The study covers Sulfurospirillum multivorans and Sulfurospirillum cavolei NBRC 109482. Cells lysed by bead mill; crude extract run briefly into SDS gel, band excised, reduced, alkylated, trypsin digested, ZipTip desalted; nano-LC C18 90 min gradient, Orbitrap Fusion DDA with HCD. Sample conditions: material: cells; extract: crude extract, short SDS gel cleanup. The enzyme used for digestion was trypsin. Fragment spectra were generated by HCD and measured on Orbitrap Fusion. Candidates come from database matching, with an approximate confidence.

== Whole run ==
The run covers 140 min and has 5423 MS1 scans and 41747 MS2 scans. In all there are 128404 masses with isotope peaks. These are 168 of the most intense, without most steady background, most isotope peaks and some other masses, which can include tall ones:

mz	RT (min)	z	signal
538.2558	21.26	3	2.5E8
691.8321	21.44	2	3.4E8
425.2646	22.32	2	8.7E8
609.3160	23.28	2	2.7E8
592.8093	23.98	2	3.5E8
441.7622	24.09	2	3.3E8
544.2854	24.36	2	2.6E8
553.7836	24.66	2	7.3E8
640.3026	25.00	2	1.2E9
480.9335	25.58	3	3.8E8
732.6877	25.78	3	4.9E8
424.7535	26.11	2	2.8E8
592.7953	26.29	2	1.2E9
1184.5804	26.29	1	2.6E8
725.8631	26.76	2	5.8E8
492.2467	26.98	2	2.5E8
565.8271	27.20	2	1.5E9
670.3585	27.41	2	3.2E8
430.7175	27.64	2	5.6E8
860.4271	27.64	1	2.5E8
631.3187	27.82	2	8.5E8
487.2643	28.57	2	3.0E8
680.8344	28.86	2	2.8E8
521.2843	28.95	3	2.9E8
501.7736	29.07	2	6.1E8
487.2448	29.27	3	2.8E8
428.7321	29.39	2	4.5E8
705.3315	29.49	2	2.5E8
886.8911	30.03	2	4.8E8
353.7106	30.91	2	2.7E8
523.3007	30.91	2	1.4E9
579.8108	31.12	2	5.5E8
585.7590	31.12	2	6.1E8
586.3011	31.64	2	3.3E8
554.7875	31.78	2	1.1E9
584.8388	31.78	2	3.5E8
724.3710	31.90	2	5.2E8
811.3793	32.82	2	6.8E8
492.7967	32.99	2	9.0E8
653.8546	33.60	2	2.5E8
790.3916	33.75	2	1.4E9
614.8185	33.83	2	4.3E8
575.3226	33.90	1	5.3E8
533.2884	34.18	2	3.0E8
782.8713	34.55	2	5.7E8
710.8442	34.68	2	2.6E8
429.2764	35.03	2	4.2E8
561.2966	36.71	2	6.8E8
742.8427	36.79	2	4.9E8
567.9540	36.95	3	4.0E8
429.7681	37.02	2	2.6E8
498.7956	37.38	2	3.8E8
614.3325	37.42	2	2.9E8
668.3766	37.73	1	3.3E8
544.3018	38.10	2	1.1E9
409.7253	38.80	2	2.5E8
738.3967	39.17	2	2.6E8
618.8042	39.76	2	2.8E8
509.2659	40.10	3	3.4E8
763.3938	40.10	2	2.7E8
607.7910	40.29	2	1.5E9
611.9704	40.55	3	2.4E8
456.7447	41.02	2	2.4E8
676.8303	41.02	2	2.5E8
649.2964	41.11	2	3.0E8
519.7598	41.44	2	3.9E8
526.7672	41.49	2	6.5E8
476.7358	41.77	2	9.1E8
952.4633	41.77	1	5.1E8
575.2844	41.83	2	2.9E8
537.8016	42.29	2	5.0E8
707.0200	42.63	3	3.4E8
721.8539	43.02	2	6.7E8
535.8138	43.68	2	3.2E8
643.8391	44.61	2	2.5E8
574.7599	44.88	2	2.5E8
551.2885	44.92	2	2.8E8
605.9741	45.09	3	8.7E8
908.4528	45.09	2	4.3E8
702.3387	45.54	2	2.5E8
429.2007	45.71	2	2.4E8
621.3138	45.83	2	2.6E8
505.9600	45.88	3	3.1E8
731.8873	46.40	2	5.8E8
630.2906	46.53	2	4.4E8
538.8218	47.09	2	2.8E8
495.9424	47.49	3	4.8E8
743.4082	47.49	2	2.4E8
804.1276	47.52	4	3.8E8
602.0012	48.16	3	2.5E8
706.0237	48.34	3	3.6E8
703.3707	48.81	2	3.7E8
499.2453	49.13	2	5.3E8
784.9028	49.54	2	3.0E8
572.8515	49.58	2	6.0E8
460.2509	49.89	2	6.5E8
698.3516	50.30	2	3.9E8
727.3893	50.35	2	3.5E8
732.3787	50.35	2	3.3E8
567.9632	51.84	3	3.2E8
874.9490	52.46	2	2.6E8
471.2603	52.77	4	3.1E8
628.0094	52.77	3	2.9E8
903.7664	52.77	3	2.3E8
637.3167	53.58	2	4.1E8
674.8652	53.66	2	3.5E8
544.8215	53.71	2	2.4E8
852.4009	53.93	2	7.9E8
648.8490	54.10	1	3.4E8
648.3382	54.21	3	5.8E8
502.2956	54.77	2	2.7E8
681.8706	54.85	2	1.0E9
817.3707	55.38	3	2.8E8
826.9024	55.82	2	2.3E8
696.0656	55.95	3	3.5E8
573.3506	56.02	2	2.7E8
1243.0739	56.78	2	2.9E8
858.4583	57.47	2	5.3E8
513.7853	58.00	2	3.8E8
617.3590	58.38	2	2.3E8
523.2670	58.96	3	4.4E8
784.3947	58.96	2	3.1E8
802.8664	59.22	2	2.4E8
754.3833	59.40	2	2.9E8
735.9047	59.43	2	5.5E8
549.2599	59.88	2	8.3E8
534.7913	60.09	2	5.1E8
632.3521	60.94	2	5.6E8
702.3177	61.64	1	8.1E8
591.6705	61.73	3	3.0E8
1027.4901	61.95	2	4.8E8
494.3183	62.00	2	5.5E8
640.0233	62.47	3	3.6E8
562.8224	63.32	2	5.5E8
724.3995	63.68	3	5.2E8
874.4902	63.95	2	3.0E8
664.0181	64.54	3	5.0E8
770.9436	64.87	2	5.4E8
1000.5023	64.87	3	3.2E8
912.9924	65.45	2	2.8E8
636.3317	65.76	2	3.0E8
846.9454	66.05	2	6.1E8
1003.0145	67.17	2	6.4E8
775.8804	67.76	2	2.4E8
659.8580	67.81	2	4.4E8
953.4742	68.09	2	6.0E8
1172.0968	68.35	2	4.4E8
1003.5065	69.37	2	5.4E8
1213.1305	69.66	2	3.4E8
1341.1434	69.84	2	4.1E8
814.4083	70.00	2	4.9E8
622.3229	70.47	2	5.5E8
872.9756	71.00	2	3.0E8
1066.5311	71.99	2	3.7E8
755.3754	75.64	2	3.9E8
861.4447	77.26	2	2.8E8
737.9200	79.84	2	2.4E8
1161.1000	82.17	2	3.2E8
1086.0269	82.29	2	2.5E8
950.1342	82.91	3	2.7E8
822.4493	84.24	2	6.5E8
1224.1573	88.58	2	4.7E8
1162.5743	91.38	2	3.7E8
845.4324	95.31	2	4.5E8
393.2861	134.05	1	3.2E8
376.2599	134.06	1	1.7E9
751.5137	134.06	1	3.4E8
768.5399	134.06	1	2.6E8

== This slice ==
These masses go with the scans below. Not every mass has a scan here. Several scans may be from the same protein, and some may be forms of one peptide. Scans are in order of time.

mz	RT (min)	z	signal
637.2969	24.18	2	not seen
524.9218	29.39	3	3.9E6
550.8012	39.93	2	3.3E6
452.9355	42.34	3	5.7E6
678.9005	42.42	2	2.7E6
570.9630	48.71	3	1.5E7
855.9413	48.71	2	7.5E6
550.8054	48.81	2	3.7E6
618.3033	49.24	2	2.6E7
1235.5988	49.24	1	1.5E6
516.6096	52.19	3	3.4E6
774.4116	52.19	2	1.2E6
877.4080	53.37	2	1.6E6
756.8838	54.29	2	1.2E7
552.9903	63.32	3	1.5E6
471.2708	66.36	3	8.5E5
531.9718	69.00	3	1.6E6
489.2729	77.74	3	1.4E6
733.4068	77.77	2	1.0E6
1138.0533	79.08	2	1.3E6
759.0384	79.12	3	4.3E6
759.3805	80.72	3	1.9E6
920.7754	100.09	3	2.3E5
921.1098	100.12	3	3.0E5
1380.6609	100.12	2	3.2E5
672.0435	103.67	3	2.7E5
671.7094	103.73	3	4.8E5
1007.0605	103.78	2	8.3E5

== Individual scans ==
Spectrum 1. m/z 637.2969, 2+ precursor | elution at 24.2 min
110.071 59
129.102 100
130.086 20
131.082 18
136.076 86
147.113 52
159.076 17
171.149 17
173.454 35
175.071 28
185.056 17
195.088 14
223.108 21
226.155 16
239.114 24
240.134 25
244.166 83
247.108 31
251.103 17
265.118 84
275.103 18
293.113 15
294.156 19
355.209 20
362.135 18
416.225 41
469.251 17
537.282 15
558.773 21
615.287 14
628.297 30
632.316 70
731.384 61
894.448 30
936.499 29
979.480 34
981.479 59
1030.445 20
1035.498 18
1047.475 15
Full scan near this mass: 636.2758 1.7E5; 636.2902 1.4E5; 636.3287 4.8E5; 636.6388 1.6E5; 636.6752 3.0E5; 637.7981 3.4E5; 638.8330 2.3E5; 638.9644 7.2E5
Ranked matches:
#1 EYSYIYNHGK 85%
From: Ribonuclease P protein component (rnpA, A0A2D3WE11)
Peak identities: 147.113: y1 +K; 731.384: y6; 894.448: y7 +Y; 981.479: y8 +S; 293.113: b2 +EY; 129.102: y1-H2O; 130.086: y1-NH3; 275.103: b2-H2O; 362.135: b3-H2O; 265.118: a2; 628.297: parent-H2O(2+); 195.088: HG internal; 223.108: YS-CO internal; 251.103: YS internal; 110.071: imm. H; 136.076: imm. Y

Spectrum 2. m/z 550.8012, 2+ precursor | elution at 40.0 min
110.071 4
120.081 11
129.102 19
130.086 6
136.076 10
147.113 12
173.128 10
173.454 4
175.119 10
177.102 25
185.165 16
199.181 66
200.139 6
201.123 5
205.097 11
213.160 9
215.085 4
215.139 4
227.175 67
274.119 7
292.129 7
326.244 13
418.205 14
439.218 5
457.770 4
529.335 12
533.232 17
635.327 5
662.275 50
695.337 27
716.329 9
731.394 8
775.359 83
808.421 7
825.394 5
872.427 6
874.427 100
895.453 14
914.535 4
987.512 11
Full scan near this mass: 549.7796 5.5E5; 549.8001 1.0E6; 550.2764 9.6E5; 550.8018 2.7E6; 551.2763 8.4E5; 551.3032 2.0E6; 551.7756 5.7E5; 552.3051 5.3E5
Ranked matches:
#1 ILVLEDNER 80%
#2 LLVLEDNER 15%
I/L variants: identical fragment masses.
From: Response regulator (SMUL_2821, A0AA86APK2)
Peak identities (best match): 175.119: y1 +R; 418.205: y3 +NE; 533.232: y4 +D; 662.275: y5 +E; 775.359: y6 +L; 874.427: y7 +V; 987.512: y8 +L; 227.175: b2 +IL; 326.244: b3 +V; 199.181: a2; 185.165: LV-CO internal; 213.160: LV internal

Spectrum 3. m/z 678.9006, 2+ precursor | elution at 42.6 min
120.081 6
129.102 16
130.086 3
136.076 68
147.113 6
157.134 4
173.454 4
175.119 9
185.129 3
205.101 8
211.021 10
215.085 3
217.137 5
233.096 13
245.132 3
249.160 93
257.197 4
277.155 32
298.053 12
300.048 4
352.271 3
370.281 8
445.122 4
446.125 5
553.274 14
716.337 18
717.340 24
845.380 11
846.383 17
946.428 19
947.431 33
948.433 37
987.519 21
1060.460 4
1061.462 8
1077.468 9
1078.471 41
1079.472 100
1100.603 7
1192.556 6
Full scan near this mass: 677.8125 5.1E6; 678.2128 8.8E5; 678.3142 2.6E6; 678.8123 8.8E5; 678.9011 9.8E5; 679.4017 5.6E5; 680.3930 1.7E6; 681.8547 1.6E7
Ranked matches:
#1 KKLPEGAIEMIK 90%
From: Response regulator (SMUL_2821, A0AA86APK2)
Peak identities: 147.113: y1 +K; 987.519: y9; 1100.603: y10 +L; 257.197: b2 +KK; 370.281: b3 +L; 129.102: y1-H2O; 130.086: y1-NH3; 352.271: b3-H2O
Apparently also in the isolation window: YIMTEYGTGYR (2+), giving 175.119: y1; 277.155: b2; 553.274: y5; 716.337: y6; 845.380: y7; 946.428: y8; 1077.468: y9

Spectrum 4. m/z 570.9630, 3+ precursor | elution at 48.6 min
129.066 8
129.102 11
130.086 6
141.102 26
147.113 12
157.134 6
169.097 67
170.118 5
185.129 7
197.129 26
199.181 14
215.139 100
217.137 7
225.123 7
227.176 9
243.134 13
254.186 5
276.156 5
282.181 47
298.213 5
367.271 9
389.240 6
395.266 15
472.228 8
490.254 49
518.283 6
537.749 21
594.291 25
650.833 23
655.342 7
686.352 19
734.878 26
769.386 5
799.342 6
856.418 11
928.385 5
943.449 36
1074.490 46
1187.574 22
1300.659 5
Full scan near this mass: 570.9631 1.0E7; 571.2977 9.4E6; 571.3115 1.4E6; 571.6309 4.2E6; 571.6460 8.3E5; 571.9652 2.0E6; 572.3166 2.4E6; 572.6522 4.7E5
Ranked matches:
#1 EIPAIIMSSNHELEK 99%
From: Response regulator (SMUL_2821, A0AA86APK2)
Peak identities: 147.113: y1 +K; 276.156: y2 +E; 389.240: y3 +L; 518.283: y4 +E; 655.342: y5 +H; 769.386: y6 +N; 856.418: y7 +S; 943.449: y8 +S; 472.228: y8(2+); 1074.490: y9 +M; 537.749: y9(2+); 1187.574: y10 +I; 594.291: y10(2+); 1300.659: y11 +I; 650.833: y11(2+); 686.352: y12(2+) +A; 734.878: y13(2+) +P; 490.254: y13(3+); 243.134: b2 +EI; 129.102: y1-H2O; 130.086: y1-NH3; 225.123: b2-H2O; 215.139: a2; 141.102: PA-CO internal; 157.134: AI-CO internal; 169.097: PA internal; 185.129: AI internal; 199.181: II-CO internal; 227.176: II internal; 282.181: IPA internal; 298.213: AII internal; 395.266: IPAI internal

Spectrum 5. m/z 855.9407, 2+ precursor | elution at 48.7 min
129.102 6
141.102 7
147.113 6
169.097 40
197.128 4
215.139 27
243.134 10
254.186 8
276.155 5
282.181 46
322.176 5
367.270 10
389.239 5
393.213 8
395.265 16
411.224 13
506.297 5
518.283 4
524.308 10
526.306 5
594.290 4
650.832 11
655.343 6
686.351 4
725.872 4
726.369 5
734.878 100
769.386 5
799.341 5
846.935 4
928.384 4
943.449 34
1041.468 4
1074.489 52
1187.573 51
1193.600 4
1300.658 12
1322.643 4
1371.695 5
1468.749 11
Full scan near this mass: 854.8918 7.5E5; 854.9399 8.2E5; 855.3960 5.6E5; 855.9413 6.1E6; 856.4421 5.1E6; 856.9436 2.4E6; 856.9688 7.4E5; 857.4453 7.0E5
Same neutral mass as scan 4, in a different charge state and at about the same time. Shared peaks include that scan's y8, y9, y10, y10(2+), y11, y11(2+), y12(2+) and y13(2+).
Ranked matches:
#1 EIPAIIMSSNHELEK 99%
From: Response regulator (SMUL_2821, A0AA86APK2)
Peak identities: 147.113: y1 +K; 276.155: y2 +E; 389.239: y3 +L; 518.283: y4 +E; 655.343: y5 +H; 769.386: y6 +N; 943.449: y8 +SS; 1074.489: y9 +M; 1187.573: y10 +I; 594.290: y10(2+); 1300.658: y11 +I; 650.832: y11(2+); 1371.695: y12 +A; 686.351: y12(2+); 1468.749: y13 +P; 734.878: y13(2+); 243.134: b2 +EI; 411.224: b4 +PA; 524.308: b5 +I; 1193.600: b11; 1322.643: b12 +E; 129.102: y1-H2O; 725.872: y13-H2O(2+); 726.369: y13-NH3(2+); 322.176: b3-H2O; 393.213: b4-H2O; 506.297: b5-H2O; 215.139: a2; 846.935: parent-H2O(2+); 141.102: PA-CO internal; 169.097: PA internal; 282.181: IPA internal; 395.265: IPAI internal; 526.306: PAIIM internal

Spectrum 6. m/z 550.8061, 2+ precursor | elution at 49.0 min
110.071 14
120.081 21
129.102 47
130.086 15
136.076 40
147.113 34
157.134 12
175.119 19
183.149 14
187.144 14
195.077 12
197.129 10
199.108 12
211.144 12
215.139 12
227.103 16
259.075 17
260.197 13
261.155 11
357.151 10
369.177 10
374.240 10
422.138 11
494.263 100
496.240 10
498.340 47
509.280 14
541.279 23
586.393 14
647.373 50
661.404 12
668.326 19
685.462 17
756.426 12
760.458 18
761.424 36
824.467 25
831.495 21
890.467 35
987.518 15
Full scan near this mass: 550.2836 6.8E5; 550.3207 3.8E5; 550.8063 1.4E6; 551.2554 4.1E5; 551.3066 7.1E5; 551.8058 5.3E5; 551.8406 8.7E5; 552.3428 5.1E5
Ranked matches:
#1 LPEGAIEMIK 99%
From: Response regulator (SMUL_2821, A0AA86APK2)
Peak identities: 147.113: y1 +K; 260.197: y2 +I; 761.424: y7; 890.467: y8 +E; 987.518: y9 +P; 494.263: y9(2+); 211.144: b2 +LP; 129.102: y1-H2O; 130.086: y1-NH3; 183.149: a2

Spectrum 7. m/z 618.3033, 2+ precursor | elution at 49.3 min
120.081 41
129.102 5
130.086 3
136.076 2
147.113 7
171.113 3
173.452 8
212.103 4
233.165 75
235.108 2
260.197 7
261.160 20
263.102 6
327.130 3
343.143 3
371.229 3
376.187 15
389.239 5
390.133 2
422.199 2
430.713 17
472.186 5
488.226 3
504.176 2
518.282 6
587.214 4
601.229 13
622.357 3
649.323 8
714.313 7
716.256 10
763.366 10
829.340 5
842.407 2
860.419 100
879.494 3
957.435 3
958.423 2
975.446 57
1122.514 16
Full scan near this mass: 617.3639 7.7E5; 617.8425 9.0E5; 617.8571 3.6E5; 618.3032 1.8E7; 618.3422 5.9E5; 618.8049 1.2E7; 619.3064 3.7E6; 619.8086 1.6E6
Ranked matches:
#1 LFDPNMEEIK 99%
From: Response regulator (SMUL_2821, A0AA86APK2)
Peak identities: 147.113: y1 +K; 260.197: y2 +I; 389.239: y3 +E; 518.282: y4 +E; 649.323: y5 +M; 763.366: y6 +N; 860.419: y7 +P; 430.713: y7(2+); 975.446: y8 +D; 488.226: y8(2+); 1122.514: y9 +F; 261.160: b2 +LF; 376.187: b3 +D; 129.102: y1-H2O; 130.086: y1-NH3; 371.229: y3-H2O; 842.407: y7-H2O; 422.199: y7-NH3(2+); 957.435: y8-H2O; 958.423: y8-NH3; 233.165: a2; 212.103: PN internal; 235.108: FD-CO internal; 263.102: FD internal; 327.130: DPN internal; 343.143: PNM internal; 390.133: MEE internal; 472.186: PNME internal; 504.176: NMEE internal; 601.229: PNMEE internal; 714.313: PNMEEI internal; 120.081: imm. F

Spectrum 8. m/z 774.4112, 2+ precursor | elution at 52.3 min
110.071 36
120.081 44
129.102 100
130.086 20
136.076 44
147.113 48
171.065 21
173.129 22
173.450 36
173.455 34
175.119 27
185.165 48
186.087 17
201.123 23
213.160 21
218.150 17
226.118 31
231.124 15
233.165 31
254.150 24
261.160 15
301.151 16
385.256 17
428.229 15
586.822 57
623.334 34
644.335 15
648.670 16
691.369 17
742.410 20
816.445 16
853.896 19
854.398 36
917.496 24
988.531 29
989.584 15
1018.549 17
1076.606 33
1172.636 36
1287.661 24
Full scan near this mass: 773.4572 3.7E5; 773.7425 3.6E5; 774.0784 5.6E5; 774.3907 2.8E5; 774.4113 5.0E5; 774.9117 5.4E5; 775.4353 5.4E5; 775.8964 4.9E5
Against scan 7, the neutral mass is about 312.22 Da heavier. The peaks in common include scan 7's b2 and y1. Shifted by that mass, divided by the ion's charge: scan 7's y7 to 1172.636 (y10 here), y7(2+) to 586.822 (y10(2+) here), y8 to 1287.661 (y11 here), y8(2+) to 644.335 (y11(2+) here).
Ranked matches:
#1 LFDPNMEEIKLAK 90%
From: Response regulator (SMUL_2821, A0AA86APK2)
Peak identities: 147.113: y1 +K; 218.150: y2 +A; 1172.636: y10; 586.822: y10(2+); 1287.661: y11 +D; 644.335: y11(2+); 261.160: b2 +LF; 129.102: y1-H2O; 130.086: y1-NH3; 201.123: y2-NH3; 233.165: a2; 120.081: imm. F

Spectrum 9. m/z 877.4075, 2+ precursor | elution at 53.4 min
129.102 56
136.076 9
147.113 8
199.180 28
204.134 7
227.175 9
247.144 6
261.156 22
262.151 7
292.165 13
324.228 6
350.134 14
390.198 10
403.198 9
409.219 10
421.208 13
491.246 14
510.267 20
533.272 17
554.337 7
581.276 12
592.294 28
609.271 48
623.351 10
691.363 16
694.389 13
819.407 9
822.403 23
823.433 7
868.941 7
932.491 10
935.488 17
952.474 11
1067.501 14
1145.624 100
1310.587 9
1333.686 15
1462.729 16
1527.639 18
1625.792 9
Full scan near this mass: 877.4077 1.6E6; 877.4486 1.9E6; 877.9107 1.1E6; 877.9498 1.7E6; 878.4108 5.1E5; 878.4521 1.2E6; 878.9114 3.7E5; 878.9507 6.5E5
Ranked matches:
#1 LIGC(cam)DQDEEALTFSR 99%
From: Ribosomal RNA small subunit methyltransferase H (rsmH, A0AA86AM07)
Peak identities: 262.151: y2 +SR; 409.219: y3 +F; 510.267: y4 +T; 623.351: y5 +L; 694.389: y6 +A; 823.433: y7 +E; 952.474: y8 +E; 1067.501: y9 +D; 1310.587: y11 +DQ; 1527.639: y13 +GC(cam); 227.175: b2 +LI; 199.180: a2
Apparently also in the isolation window: KYEGMPIIMVTTEGGK (2+), giving 147.113: y1; 204.134: y2; 261.156: y3; 292.165: b2; 390.198: y4; 421.208: b3; 491.246: y5; 592.294: y6; 609.271: b5; 691.363: y7; 819.407: b7; 822.403: y8; 932.491: b8; 935.488: y9; 1145.624: y11; 1333.686: y13; 1462.729: y14; 1625.792: y15

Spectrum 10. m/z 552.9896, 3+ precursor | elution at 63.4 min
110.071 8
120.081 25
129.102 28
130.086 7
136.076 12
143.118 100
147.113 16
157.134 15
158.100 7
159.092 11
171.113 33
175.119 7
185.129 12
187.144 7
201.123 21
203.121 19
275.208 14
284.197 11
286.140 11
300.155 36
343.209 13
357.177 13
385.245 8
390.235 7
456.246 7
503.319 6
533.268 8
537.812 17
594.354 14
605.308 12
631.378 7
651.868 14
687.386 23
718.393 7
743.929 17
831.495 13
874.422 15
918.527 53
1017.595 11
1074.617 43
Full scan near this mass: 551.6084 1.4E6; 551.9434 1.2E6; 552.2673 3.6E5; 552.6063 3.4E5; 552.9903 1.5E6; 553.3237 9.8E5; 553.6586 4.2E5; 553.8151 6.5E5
Ranked matches:
#1 GILADIGVSSLQLDKK 99%
From: Ribosomal RNA small subunit methyltransferase H (rsmH, A0AA86AM07)
Peak identities: 147.113: y1 +K; 275.208: y2 +K; 390.235: y3 +D; 503.319: y4 +L; 631.378: y5 +Q; 831.495: y7 +SL; 918.527: y8 +S; 1017.595: y9 +V; 1074.617: y10 +G; 537.812: y10(2+); 594.354: y11(2+) +I; 651.868: y12(2+) +D; 687.386: y13(2+) +A; 743.929: y14(2+) +L; 171.113: b2 +GI; 284.197: b3 +L; 129.102: y1-H2O; 130.086: y1-NH3; 143.118: a2; 157.134: LA-CO internal; 185.129: LA internal; 201.123: SL internal; 286.140: DIG internal; 300.155: LAD internal; 357.177: QLD internal

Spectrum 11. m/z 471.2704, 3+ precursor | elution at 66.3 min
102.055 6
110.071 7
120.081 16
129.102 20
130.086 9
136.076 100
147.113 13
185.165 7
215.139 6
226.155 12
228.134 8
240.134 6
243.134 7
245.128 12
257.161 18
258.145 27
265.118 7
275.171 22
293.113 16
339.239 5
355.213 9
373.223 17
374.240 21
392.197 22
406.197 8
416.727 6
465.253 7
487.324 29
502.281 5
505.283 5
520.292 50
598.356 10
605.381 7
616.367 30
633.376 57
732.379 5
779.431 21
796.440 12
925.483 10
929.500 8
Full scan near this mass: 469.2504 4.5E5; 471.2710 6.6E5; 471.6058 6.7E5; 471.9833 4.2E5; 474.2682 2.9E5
Ranked matches:
#1 KPFFIYELVQK 99%
From: Response regulator (SMUL_2821, A0AA86APK2)
Peak identities: 147.113: y1 +K; 275.171: y2 +Q; 374.240: y3 +V; 487.324: y4 +L; 616.367: y5 +E; 779.431: y6 +Y; 226.155: b2 +KP; 373.223: b3 +F; 520.292: b4 +F; 633.376: b5 +I; 796.440: b6 +Y; 925.483: b7 +E; 129.102: y1-H2O; 130.086: y1-NH3; 257.161: y2-H2O; 258.145: y2-NH3; 598.356: y5-H2O; 355.213: b3-H2O; 502.281: b4-H2O; 605.381: a5; 215.139: EL-CO internal; 228.134: VQ internal; 243.134: EL internal; 245.128: PF internal; 265.118: YE-CO internal; 293.113: YE internal; 392.197: PFF internal; 406.197: IYE internal; 505.283: PFFI internal; 102.055: imm. E; 120.081: imm. F; 136.076: imm. Y

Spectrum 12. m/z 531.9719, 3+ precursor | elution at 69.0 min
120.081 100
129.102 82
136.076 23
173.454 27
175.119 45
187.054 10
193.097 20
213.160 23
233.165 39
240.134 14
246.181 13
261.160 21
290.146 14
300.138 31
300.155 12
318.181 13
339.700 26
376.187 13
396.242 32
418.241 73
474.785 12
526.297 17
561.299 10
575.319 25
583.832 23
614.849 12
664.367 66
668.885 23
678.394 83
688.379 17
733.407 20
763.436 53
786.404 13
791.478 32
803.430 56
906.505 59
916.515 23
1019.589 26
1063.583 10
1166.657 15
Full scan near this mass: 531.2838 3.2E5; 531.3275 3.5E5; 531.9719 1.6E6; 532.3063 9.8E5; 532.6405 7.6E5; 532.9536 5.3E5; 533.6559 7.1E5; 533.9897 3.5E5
Ranked matches:
#1 KEGLFLDLFIKDR 99%
From: Response regulator (SMUL_2821, A0AA86APK2)
Peak identities: 175.119: y1 +R; 290.146: y2 +D; 418.241: y3 +K; 678.394: y5 +FI; 339.700: y5(2+); 791.478: y6 +L; 396.242: y6(2+); 906.505: y7 +D; 1019.589: y8 +L; 1166.657: y9 +F; 583.832: y9(2+); 668.885: y11(2+) +GL; 733.407: y12(2+) +E; 575.319: b5; 803.430: b7 +LD; 916.515: b8 +L; 1063.583: b9 +F; 240.134: b2-H2O; 786.404: b7-NH3; 526.297: parent-NH3(3+); 233.165: LF-CO internal; 261.160: LF internal; 300.155: EGL internal; 318.181: GLF internal; 376.187: FLD internal; 120.081: imm. F

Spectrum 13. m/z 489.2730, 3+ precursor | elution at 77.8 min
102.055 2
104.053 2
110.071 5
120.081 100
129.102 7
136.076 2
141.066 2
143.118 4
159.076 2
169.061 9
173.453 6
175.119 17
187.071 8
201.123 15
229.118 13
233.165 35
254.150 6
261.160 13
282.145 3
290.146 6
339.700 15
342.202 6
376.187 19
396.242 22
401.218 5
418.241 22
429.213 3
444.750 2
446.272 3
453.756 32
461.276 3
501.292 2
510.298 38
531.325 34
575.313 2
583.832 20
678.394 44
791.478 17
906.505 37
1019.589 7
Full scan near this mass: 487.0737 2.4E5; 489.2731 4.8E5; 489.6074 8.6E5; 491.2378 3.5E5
Compared with scan 12, the neutral mass is about 128.10 Da lighter. Recurring here: scan 12's y3, y5, y5(2+), y6, y6(2+), y7, y8 and y9(2+).
Ranked matches:
#1 EGLFLDLFIKDR 99%
From: Response regulator (SMUL_2821, A0AA86APK2)
Peak identities: 175.119: y1 +R; 290.146: y2 +D; 418.241: y3 +K; 531.325: y4 +I; 678.394: y5 +F; 339.700: y5(2+); 791.478: y6 +L; 396.242: y6(2+); 906.505: y7 +D; 453.756: y7(2+); 1019.589: y8 +L; 510.298: y8(2+); 583.832: y9(2+) +F; 187.071: b2 +EG; 401.218: y3-NH3; 444.750: y7-H2O(2+); 501.292: y8-H2O(2+); 575.313: y9-NH3(2+); 169.061: b2-H2O; 282.145: b3-H2O; 429.213: b4-H2O; 102.055: a1; 159.076: a2; 201.123: LD-CO internal; 229.118: LD internal; 233.165: LF-CO internal; 261.160: LF internal; 342.202: LDL internal; 376.187: FLD internal; 120.081: imm. F

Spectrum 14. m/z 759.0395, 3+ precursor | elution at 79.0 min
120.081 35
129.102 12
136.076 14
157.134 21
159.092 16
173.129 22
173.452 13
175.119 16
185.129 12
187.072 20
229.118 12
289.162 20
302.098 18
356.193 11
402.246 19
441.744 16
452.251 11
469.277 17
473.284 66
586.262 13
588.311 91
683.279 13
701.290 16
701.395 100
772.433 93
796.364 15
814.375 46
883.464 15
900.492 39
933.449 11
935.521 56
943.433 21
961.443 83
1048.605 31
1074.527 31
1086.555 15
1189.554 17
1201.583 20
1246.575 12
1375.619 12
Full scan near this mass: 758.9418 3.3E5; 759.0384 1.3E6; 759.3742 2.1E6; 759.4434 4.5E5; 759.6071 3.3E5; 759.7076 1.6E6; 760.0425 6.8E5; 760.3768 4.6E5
Ranked matches:
#1 EGYHVDLFIDGEQALDALNR 99%
From: Response regulator (SMUL_2821, A0AA86APK2)
Peak identities: 175.119: y1 +R; 289.162: y2 +N; 402.246: y3 +L; 473.284: y4 +A; 588.311: y5 +D; 701.395: y6 +L; 772.433: y7 +A; 900.492: y8 +Q; 1086.555: y10 +GE; 1201.583: y11 +D; 187.072: b2 +EG; 586.262: b5 +YHV; 701.290: b6 +D; 814.375: b7 +L; 961.443: b8 +F; 1074.527: b9 +I; 1189.554: b10 +D; 1246.575: b11 +G; 1375.619: b12 +E; 883.464: y8-NH3; 441.744: y8-H2O(2+); 683.279: b6-H2O; 796.364: b7-H2O; 943.433: b8-H2O; 933.449: a8; 157.134: AL-CO internal; 185.129: AL internal; 229.118: DL internal; 302.098: DGE internal; 120.081: imm. F; 136.076: imm. Y

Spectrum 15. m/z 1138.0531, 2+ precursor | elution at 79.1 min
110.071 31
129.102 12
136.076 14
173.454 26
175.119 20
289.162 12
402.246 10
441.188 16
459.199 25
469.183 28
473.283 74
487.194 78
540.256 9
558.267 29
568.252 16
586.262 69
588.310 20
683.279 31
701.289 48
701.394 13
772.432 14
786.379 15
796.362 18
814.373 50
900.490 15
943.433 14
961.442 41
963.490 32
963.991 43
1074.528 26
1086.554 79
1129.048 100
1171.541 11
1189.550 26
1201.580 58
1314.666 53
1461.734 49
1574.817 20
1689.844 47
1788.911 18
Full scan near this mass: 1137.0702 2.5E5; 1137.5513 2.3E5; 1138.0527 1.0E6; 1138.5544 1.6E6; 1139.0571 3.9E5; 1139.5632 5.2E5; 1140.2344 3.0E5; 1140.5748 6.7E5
Same neutral mass as scan 14, at another charge and at about the same time. The peaks in common include scan 14's y3, y4, y5, y6, y7, y8, y10 and y11.
Ranked matches:
#1 EGYHVDLFIDGEQALDALNR 99%
From: Response regulator (SMUL_2821, A0AA86APK2)
Peak identities: 175.119: y1 +R; 289.162: y2 +N; 402.246: y3 +L; 473.283: y4 +A; 588.310: y5 +D; 701.394: y6 +L; 772.432: y7 +A; 900.490: y8 +Q; 1086.554: y10 +GE; 1201.580: y11 +D; 1314.666: y12 +I; 1461.734: y13 +F; 1574.817: y14 +L; 1689.844: y15 +D; 1788.911: y16 +V; 963.490: y17(2+) +H; 487.194: b4; 586.262: b5 +V; 701.289: b6 +D; 814.373: b7 +L; 961.442: b8 +F; 1074.528: b9 +I; 1189.550: b10 +D; 469.183: b4-H2O; 568.252: b5-H2O; 683.279: b6-H2O; 796.362: b7-H2O; 943.433: b8-H2O; 1171.541: b10-H2O; 459.199: a4; 558.267: a5; 786.379: a7; 1129.048: parent-H2O(2+); 110.071: imm. H; 136.076: imm. Y; 963.991: y17(2+) iso1

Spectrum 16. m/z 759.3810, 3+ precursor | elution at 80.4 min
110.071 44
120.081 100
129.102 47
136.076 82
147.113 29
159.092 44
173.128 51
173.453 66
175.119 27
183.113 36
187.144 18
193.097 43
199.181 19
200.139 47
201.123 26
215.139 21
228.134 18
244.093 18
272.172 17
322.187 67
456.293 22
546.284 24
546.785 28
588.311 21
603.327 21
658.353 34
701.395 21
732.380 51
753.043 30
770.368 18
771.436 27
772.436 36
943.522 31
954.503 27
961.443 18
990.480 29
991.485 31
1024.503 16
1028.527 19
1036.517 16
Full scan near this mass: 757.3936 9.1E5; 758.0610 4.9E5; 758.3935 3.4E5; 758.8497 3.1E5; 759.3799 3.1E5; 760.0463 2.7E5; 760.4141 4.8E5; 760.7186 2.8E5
Ranked matches:
#1 EGYHVDLFIDGEQALDALNR via the M+1 peak 70%
From: Response regulator (SMUL_2821, A0AA86APK2), if the peptide is right
Peak identities: 175.119: y1 +R; 588.311: y5; 701.395: y6 +L; 772.436: y7 +A; 961.443: b8; 1036.517: y18-NH3(2+); 753.043: parent-H2O(3+); 110.071: imm. H; 120.081: imm. F; 136.076: imm. Y

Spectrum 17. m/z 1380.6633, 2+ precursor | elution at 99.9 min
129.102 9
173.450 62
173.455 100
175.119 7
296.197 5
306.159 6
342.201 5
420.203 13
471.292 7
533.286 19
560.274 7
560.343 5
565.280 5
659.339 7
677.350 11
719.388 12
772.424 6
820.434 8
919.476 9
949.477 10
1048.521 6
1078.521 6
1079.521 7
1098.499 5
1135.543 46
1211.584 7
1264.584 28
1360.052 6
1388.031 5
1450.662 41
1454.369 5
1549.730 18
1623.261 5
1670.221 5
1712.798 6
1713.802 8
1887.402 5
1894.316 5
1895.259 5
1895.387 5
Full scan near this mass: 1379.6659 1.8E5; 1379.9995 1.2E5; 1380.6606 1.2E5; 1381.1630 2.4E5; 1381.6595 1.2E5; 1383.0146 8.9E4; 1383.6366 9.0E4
Ranked matches:
#1 VITFSELEEYVWEGEETSVLNMR 99%
From: Response regulator (SMUL_2821, A0AA86APK2)
Peak identities: 175.119: y1 +R; 306.159: y2 +M; 420.203: y3 +N; 533.286: y4 +L; 719.388: y6 +SV; 820.434: y7 +T; 949.477: y8 +E; 1078.521: y9 +E; 1135.543: y10 +G; 1264.584: y11 +E; 1450.662: y12 +W; 1549.730: y13 +V; 1712.798: y14 +Y; 677.350: b6; 919.476: b8 +LE; 1048.521: b9 +E; 1211.584: b10 +Y; 1098.499: y18-NH3(2+); 296.197: b3-H2O; 659.339: b6-H2O; 772.424: b7-H2O; 1079.521: y9 iso1; 1713.802: y14 iso1

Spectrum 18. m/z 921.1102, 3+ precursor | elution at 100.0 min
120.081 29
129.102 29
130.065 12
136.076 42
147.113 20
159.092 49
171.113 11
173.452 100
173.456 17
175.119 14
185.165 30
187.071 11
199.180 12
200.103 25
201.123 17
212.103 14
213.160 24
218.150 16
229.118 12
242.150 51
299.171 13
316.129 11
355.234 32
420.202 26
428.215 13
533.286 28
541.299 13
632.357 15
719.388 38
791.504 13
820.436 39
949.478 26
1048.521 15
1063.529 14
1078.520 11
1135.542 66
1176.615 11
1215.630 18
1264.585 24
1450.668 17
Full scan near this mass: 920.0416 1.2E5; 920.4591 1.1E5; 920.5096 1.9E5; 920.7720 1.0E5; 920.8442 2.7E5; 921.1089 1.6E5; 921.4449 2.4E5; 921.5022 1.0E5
Ranked matches:
#1 VITFSELEEYVWEGEETSVLNMR via the M+1 peak 99%
From: Response regulator (SMUL_2821, A0AA86APK2)
Peak identities: 175.119: y1 +R; 420.202: y3 +NM; 533.286: y4 +L; 632.357: y5 +V; 719.388: y6 +S; 820.436: y7 +T; 949.478: y8 +E; 1078.520: y9 +E; 1135.542: y10 +G; 1264.585: y11 +E; 1450.668: y12 +W; 213.160: b2 +VI; 1048.521: b9; 185.165: a2; 187.071: EG internal; 316.129: WE internal; 120.081: imm. F; 136.076: imm. Y; 159.092: imm. W

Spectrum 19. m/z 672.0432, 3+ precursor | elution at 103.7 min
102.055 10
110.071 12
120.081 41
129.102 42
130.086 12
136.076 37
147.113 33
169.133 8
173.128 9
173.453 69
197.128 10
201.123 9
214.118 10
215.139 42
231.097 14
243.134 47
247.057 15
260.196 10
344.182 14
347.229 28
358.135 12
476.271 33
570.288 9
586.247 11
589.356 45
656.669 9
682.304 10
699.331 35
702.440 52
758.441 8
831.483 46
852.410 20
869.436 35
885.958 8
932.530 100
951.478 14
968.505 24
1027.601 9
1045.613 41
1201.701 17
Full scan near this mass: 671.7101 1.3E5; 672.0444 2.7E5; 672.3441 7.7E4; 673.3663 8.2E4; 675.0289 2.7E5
Ranked matches:
#1 IEVNNELGVLTELLESIK via the M+1 peak 99%
From: Ribosomal RNA small subunit methyltransferase H (rsmH, A0AA86AM07)
Peak identities: 147.113: y1 +K; 260.196: y2 +I; 347.229: y3 +S; 476.271: y4 +E; 589.356: y5 +L; 702.440: y6 +L; 831.483: y7 +E; 932.530: y8 +T; 1045.613: y9 +L; 1201.701: y11 +GV; 243.134: b2 +IE; 570.288: b5 +VNN; 699.331: b6 +E; 869.436: b8 +LG; 968.505: b9 +V; 129.102: y1-H2O; 130.086: y1-NH3; 1027.601: y9-H2O; 682.304: b6-NH3; 852.410: b8-NH3; 951.478: b9-NH3; 215.139: a2; 173.128: SI-CO internal; 201.123: SI internal; 214.118: VN internal; 231.097: TE internal; 344.182: LTE internal; 358.135: NNE internal; 102.055: imm. E

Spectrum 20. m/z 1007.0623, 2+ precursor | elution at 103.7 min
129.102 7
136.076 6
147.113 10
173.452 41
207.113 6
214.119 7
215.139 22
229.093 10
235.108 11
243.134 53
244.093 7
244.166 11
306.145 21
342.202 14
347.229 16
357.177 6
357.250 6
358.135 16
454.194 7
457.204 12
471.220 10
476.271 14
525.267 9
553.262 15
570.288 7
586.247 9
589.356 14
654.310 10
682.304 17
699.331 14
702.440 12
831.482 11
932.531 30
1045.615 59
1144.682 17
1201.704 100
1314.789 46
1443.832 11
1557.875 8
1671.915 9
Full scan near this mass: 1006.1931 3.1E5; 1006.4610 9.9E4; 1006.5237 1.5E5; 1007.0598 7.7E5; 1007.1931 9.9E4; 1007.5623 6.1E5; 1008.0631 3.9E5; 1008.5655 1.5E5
Ranked matches:
#1 IEVNNELGVLTELLESIK 99%
From: Ribosomal RNA small subunit methyltransferase H (rsmH, A0AA86AM07)
Peak identities: 147.113: y1 +K; 347.229: y3 +SI; 476.271: y4 +E; 589.356: y5 +L; 702.440: y6 +L; 831.482: y7 +E; 932.531: y8 +T; 1045.615: y9 +L; 1144.682: y10 +V; 1201.704: y11 +G; 1314.789: y12 +L; 1443.832: y13 +E; 1557.875: y14 +N; 1671.915: y15 +N; 243.134: b2 +IE; 342.202: b3 +V; 570.288: b5 +NN; 699.331: b6 +E; 129.102: y1-H2O; 553.262: b5-NH3; 682.304: b6-NH3; 215.139: a2; 214.119: VN internal; 229.093: NN internal; 244.093: NE internal; 357.177: NEL internal; 358.135: NNE internal; 457.204: EVNN internal; 471.220: NNEL internal

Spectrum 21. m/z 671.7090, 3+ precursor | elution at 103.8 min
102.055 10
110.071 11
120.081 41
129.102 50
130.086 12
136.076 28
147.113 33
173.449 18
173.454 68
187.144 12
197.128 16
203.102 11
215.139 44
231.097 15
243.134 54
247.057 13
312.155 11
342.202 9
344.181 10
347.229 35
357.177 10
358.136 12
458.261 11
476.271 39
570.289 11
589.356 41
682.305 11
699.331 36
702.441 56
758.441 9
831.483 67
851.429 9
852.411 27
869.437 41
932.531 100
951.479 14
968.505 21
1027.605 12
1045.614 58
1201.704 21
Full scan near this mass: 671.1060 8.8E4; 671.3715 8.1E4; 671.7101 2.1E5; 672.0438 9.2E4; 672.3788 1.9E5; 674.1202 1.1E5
Same neutral mass as scan 20, at another charge and at about the same time. The peaks in common include that scan's y3, y4, y5, y6, y7, y8, y9 and y11.
Ranked matches:
#1 IEVNNELGVLTELLESIK 99%
From: Ribosomal RNA small subunit methyltransferase H (rsmH, A0AA86AM07)
Peak identities: 147.113: y1 +K; 347.229: y3 +SI; 476.271: y4 +E; 589.356: y5 +L; 702.441: y6 +L; 831.483: y7 +E; 932.531: y8 +T; 1045.614: y9 +L; 1201.704: y11 +GV; 243.134: b2 +IE; 342.202: b3 +V; 570.289: b5 +NN; 699.331: b6 +E; 869.437: b8 +LG; 968.505: b9 +V; 129.102: y1-H2O; 130.086: y1-NH3; 458.261: y4-H2O; 1027.605: y9-H2O; 682.305: b6-NH3; 851.429: b8-H2O; 852.411: b8-NH3; 951.479: b9-NH3; 215.139: a2; 203.102: TE-CO internal; 231.097: TE internal; 344.181: LTE internal; 357.177: NEL internal; 358.136: NNE internal; 102.055: imm. E

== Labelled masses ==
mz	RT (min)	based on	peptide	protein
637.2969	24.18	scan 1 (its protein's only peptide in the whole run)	EYSYIYNHGK	rnpA (rests on one peptide)
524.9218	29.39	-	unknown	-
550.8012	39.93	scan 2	ILVLEDNER (I or L uncertain)	Response regulator (A0AA86APK2)
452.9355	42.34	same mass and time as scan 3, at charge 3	KKLPEGAIEMIK	Response regulator (A0AA86APK2)
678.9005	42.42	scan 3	KKLPEGAIEMIK	Response regulator (A0AA86APK2)
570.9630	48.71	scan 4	EIPAIIMSSNHELEK	Response regulator (A0AA86APK2)
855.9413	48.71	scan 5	EIPAIIMSSNHELEK	Response regulator (A0AA86APK2)
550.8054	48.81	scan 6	LPEGAIEMIK	Response regulator (A0AA86APK2)
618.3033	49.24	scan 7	LFDPNMEEIK	Response regulator (A0AA86APK2)
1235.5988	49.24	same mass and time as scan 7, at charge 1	LFDPNMEEIK	Response regulator (A0AA86APK2)
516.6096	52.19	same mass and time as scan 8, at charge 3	LFDPNMEEIKLAK	Response regulator (A0AA86APK2)
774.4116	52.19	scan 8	LFDPNMEEIKLAK	Response regulator (A0AA86APK2)
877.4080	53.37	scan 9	LIGC(cam)DQDEEALTFSR	rsmH
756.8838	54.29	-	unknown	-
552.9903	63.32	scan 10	GILADIGVSSLQLDKK	rsmH
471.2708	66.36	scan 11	KPFFIYELVQK	Response regulator (A0AA86APK2)
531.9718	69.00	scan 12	KEGLFLDLFIKDR	Response regulator (A0AA86APK2)
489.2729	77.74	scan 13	EGLFLDLFIKDR	Response regulator (A0AA86APK2)
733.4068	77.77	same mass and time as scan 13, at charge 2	EGLFLDLFIKDR	Response regulator (A0AA86APK2)
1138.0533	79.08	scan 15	EGYHVDLFIDGEQALDALNR	Response regulator (A0AA86APK2)
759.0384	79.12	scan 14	EGYHVDLFIDGEQALDALNR	Response regulator (A0AA86APK2)
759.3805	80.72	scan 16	EGYHVDLFIDGEQALDALNR via the M+1 peak (uncertain)	Response regulator (A0AA86APK2), if the peptide is right
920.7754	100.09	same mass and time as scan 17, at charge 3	VITFSELEEYVWEGEETSVLNMR	Response regulator (A0AA86APK2)
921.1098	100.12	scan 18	VITFSELEEYVWEGEETSVLNMR via the M+1 peak	Response regulator (A0AA86APK2)
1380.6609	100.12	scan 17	VITFSELEEYVWEGEETSVLNMR	Response regulator (A0AA86APK2)
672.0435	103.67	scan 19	IEVNNELGVLTELLESIK via the M+1 peak	rsmH
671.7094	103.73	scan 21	IEVNNELGVLTELLESIK	rsmH
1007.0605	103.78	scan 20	IEVNNELGVLTELLESIK	rsmH

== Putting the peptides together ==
- Scans 2, 3, 4, 5, 6, 7, 8, 11, 12, 13, 14, 15, 17 and 18: 11 peptides of Response regulator (SMUL_2821, A0AA86APK2). These scans cover residues 3-11, 23-42, 71-85, 100-110, 137-162, 165-187 and 195-206 of its 215 residues. Scan 16 may belong here too.
- Scans 9, 10, 19, 20 and 21: 3 peptides of Ribosomal RNA small subunit methyltransferase H (rsmH, A0AA86AM07). These scans cover residues 48-62, 93-108 and 203-220 of its 305 residues.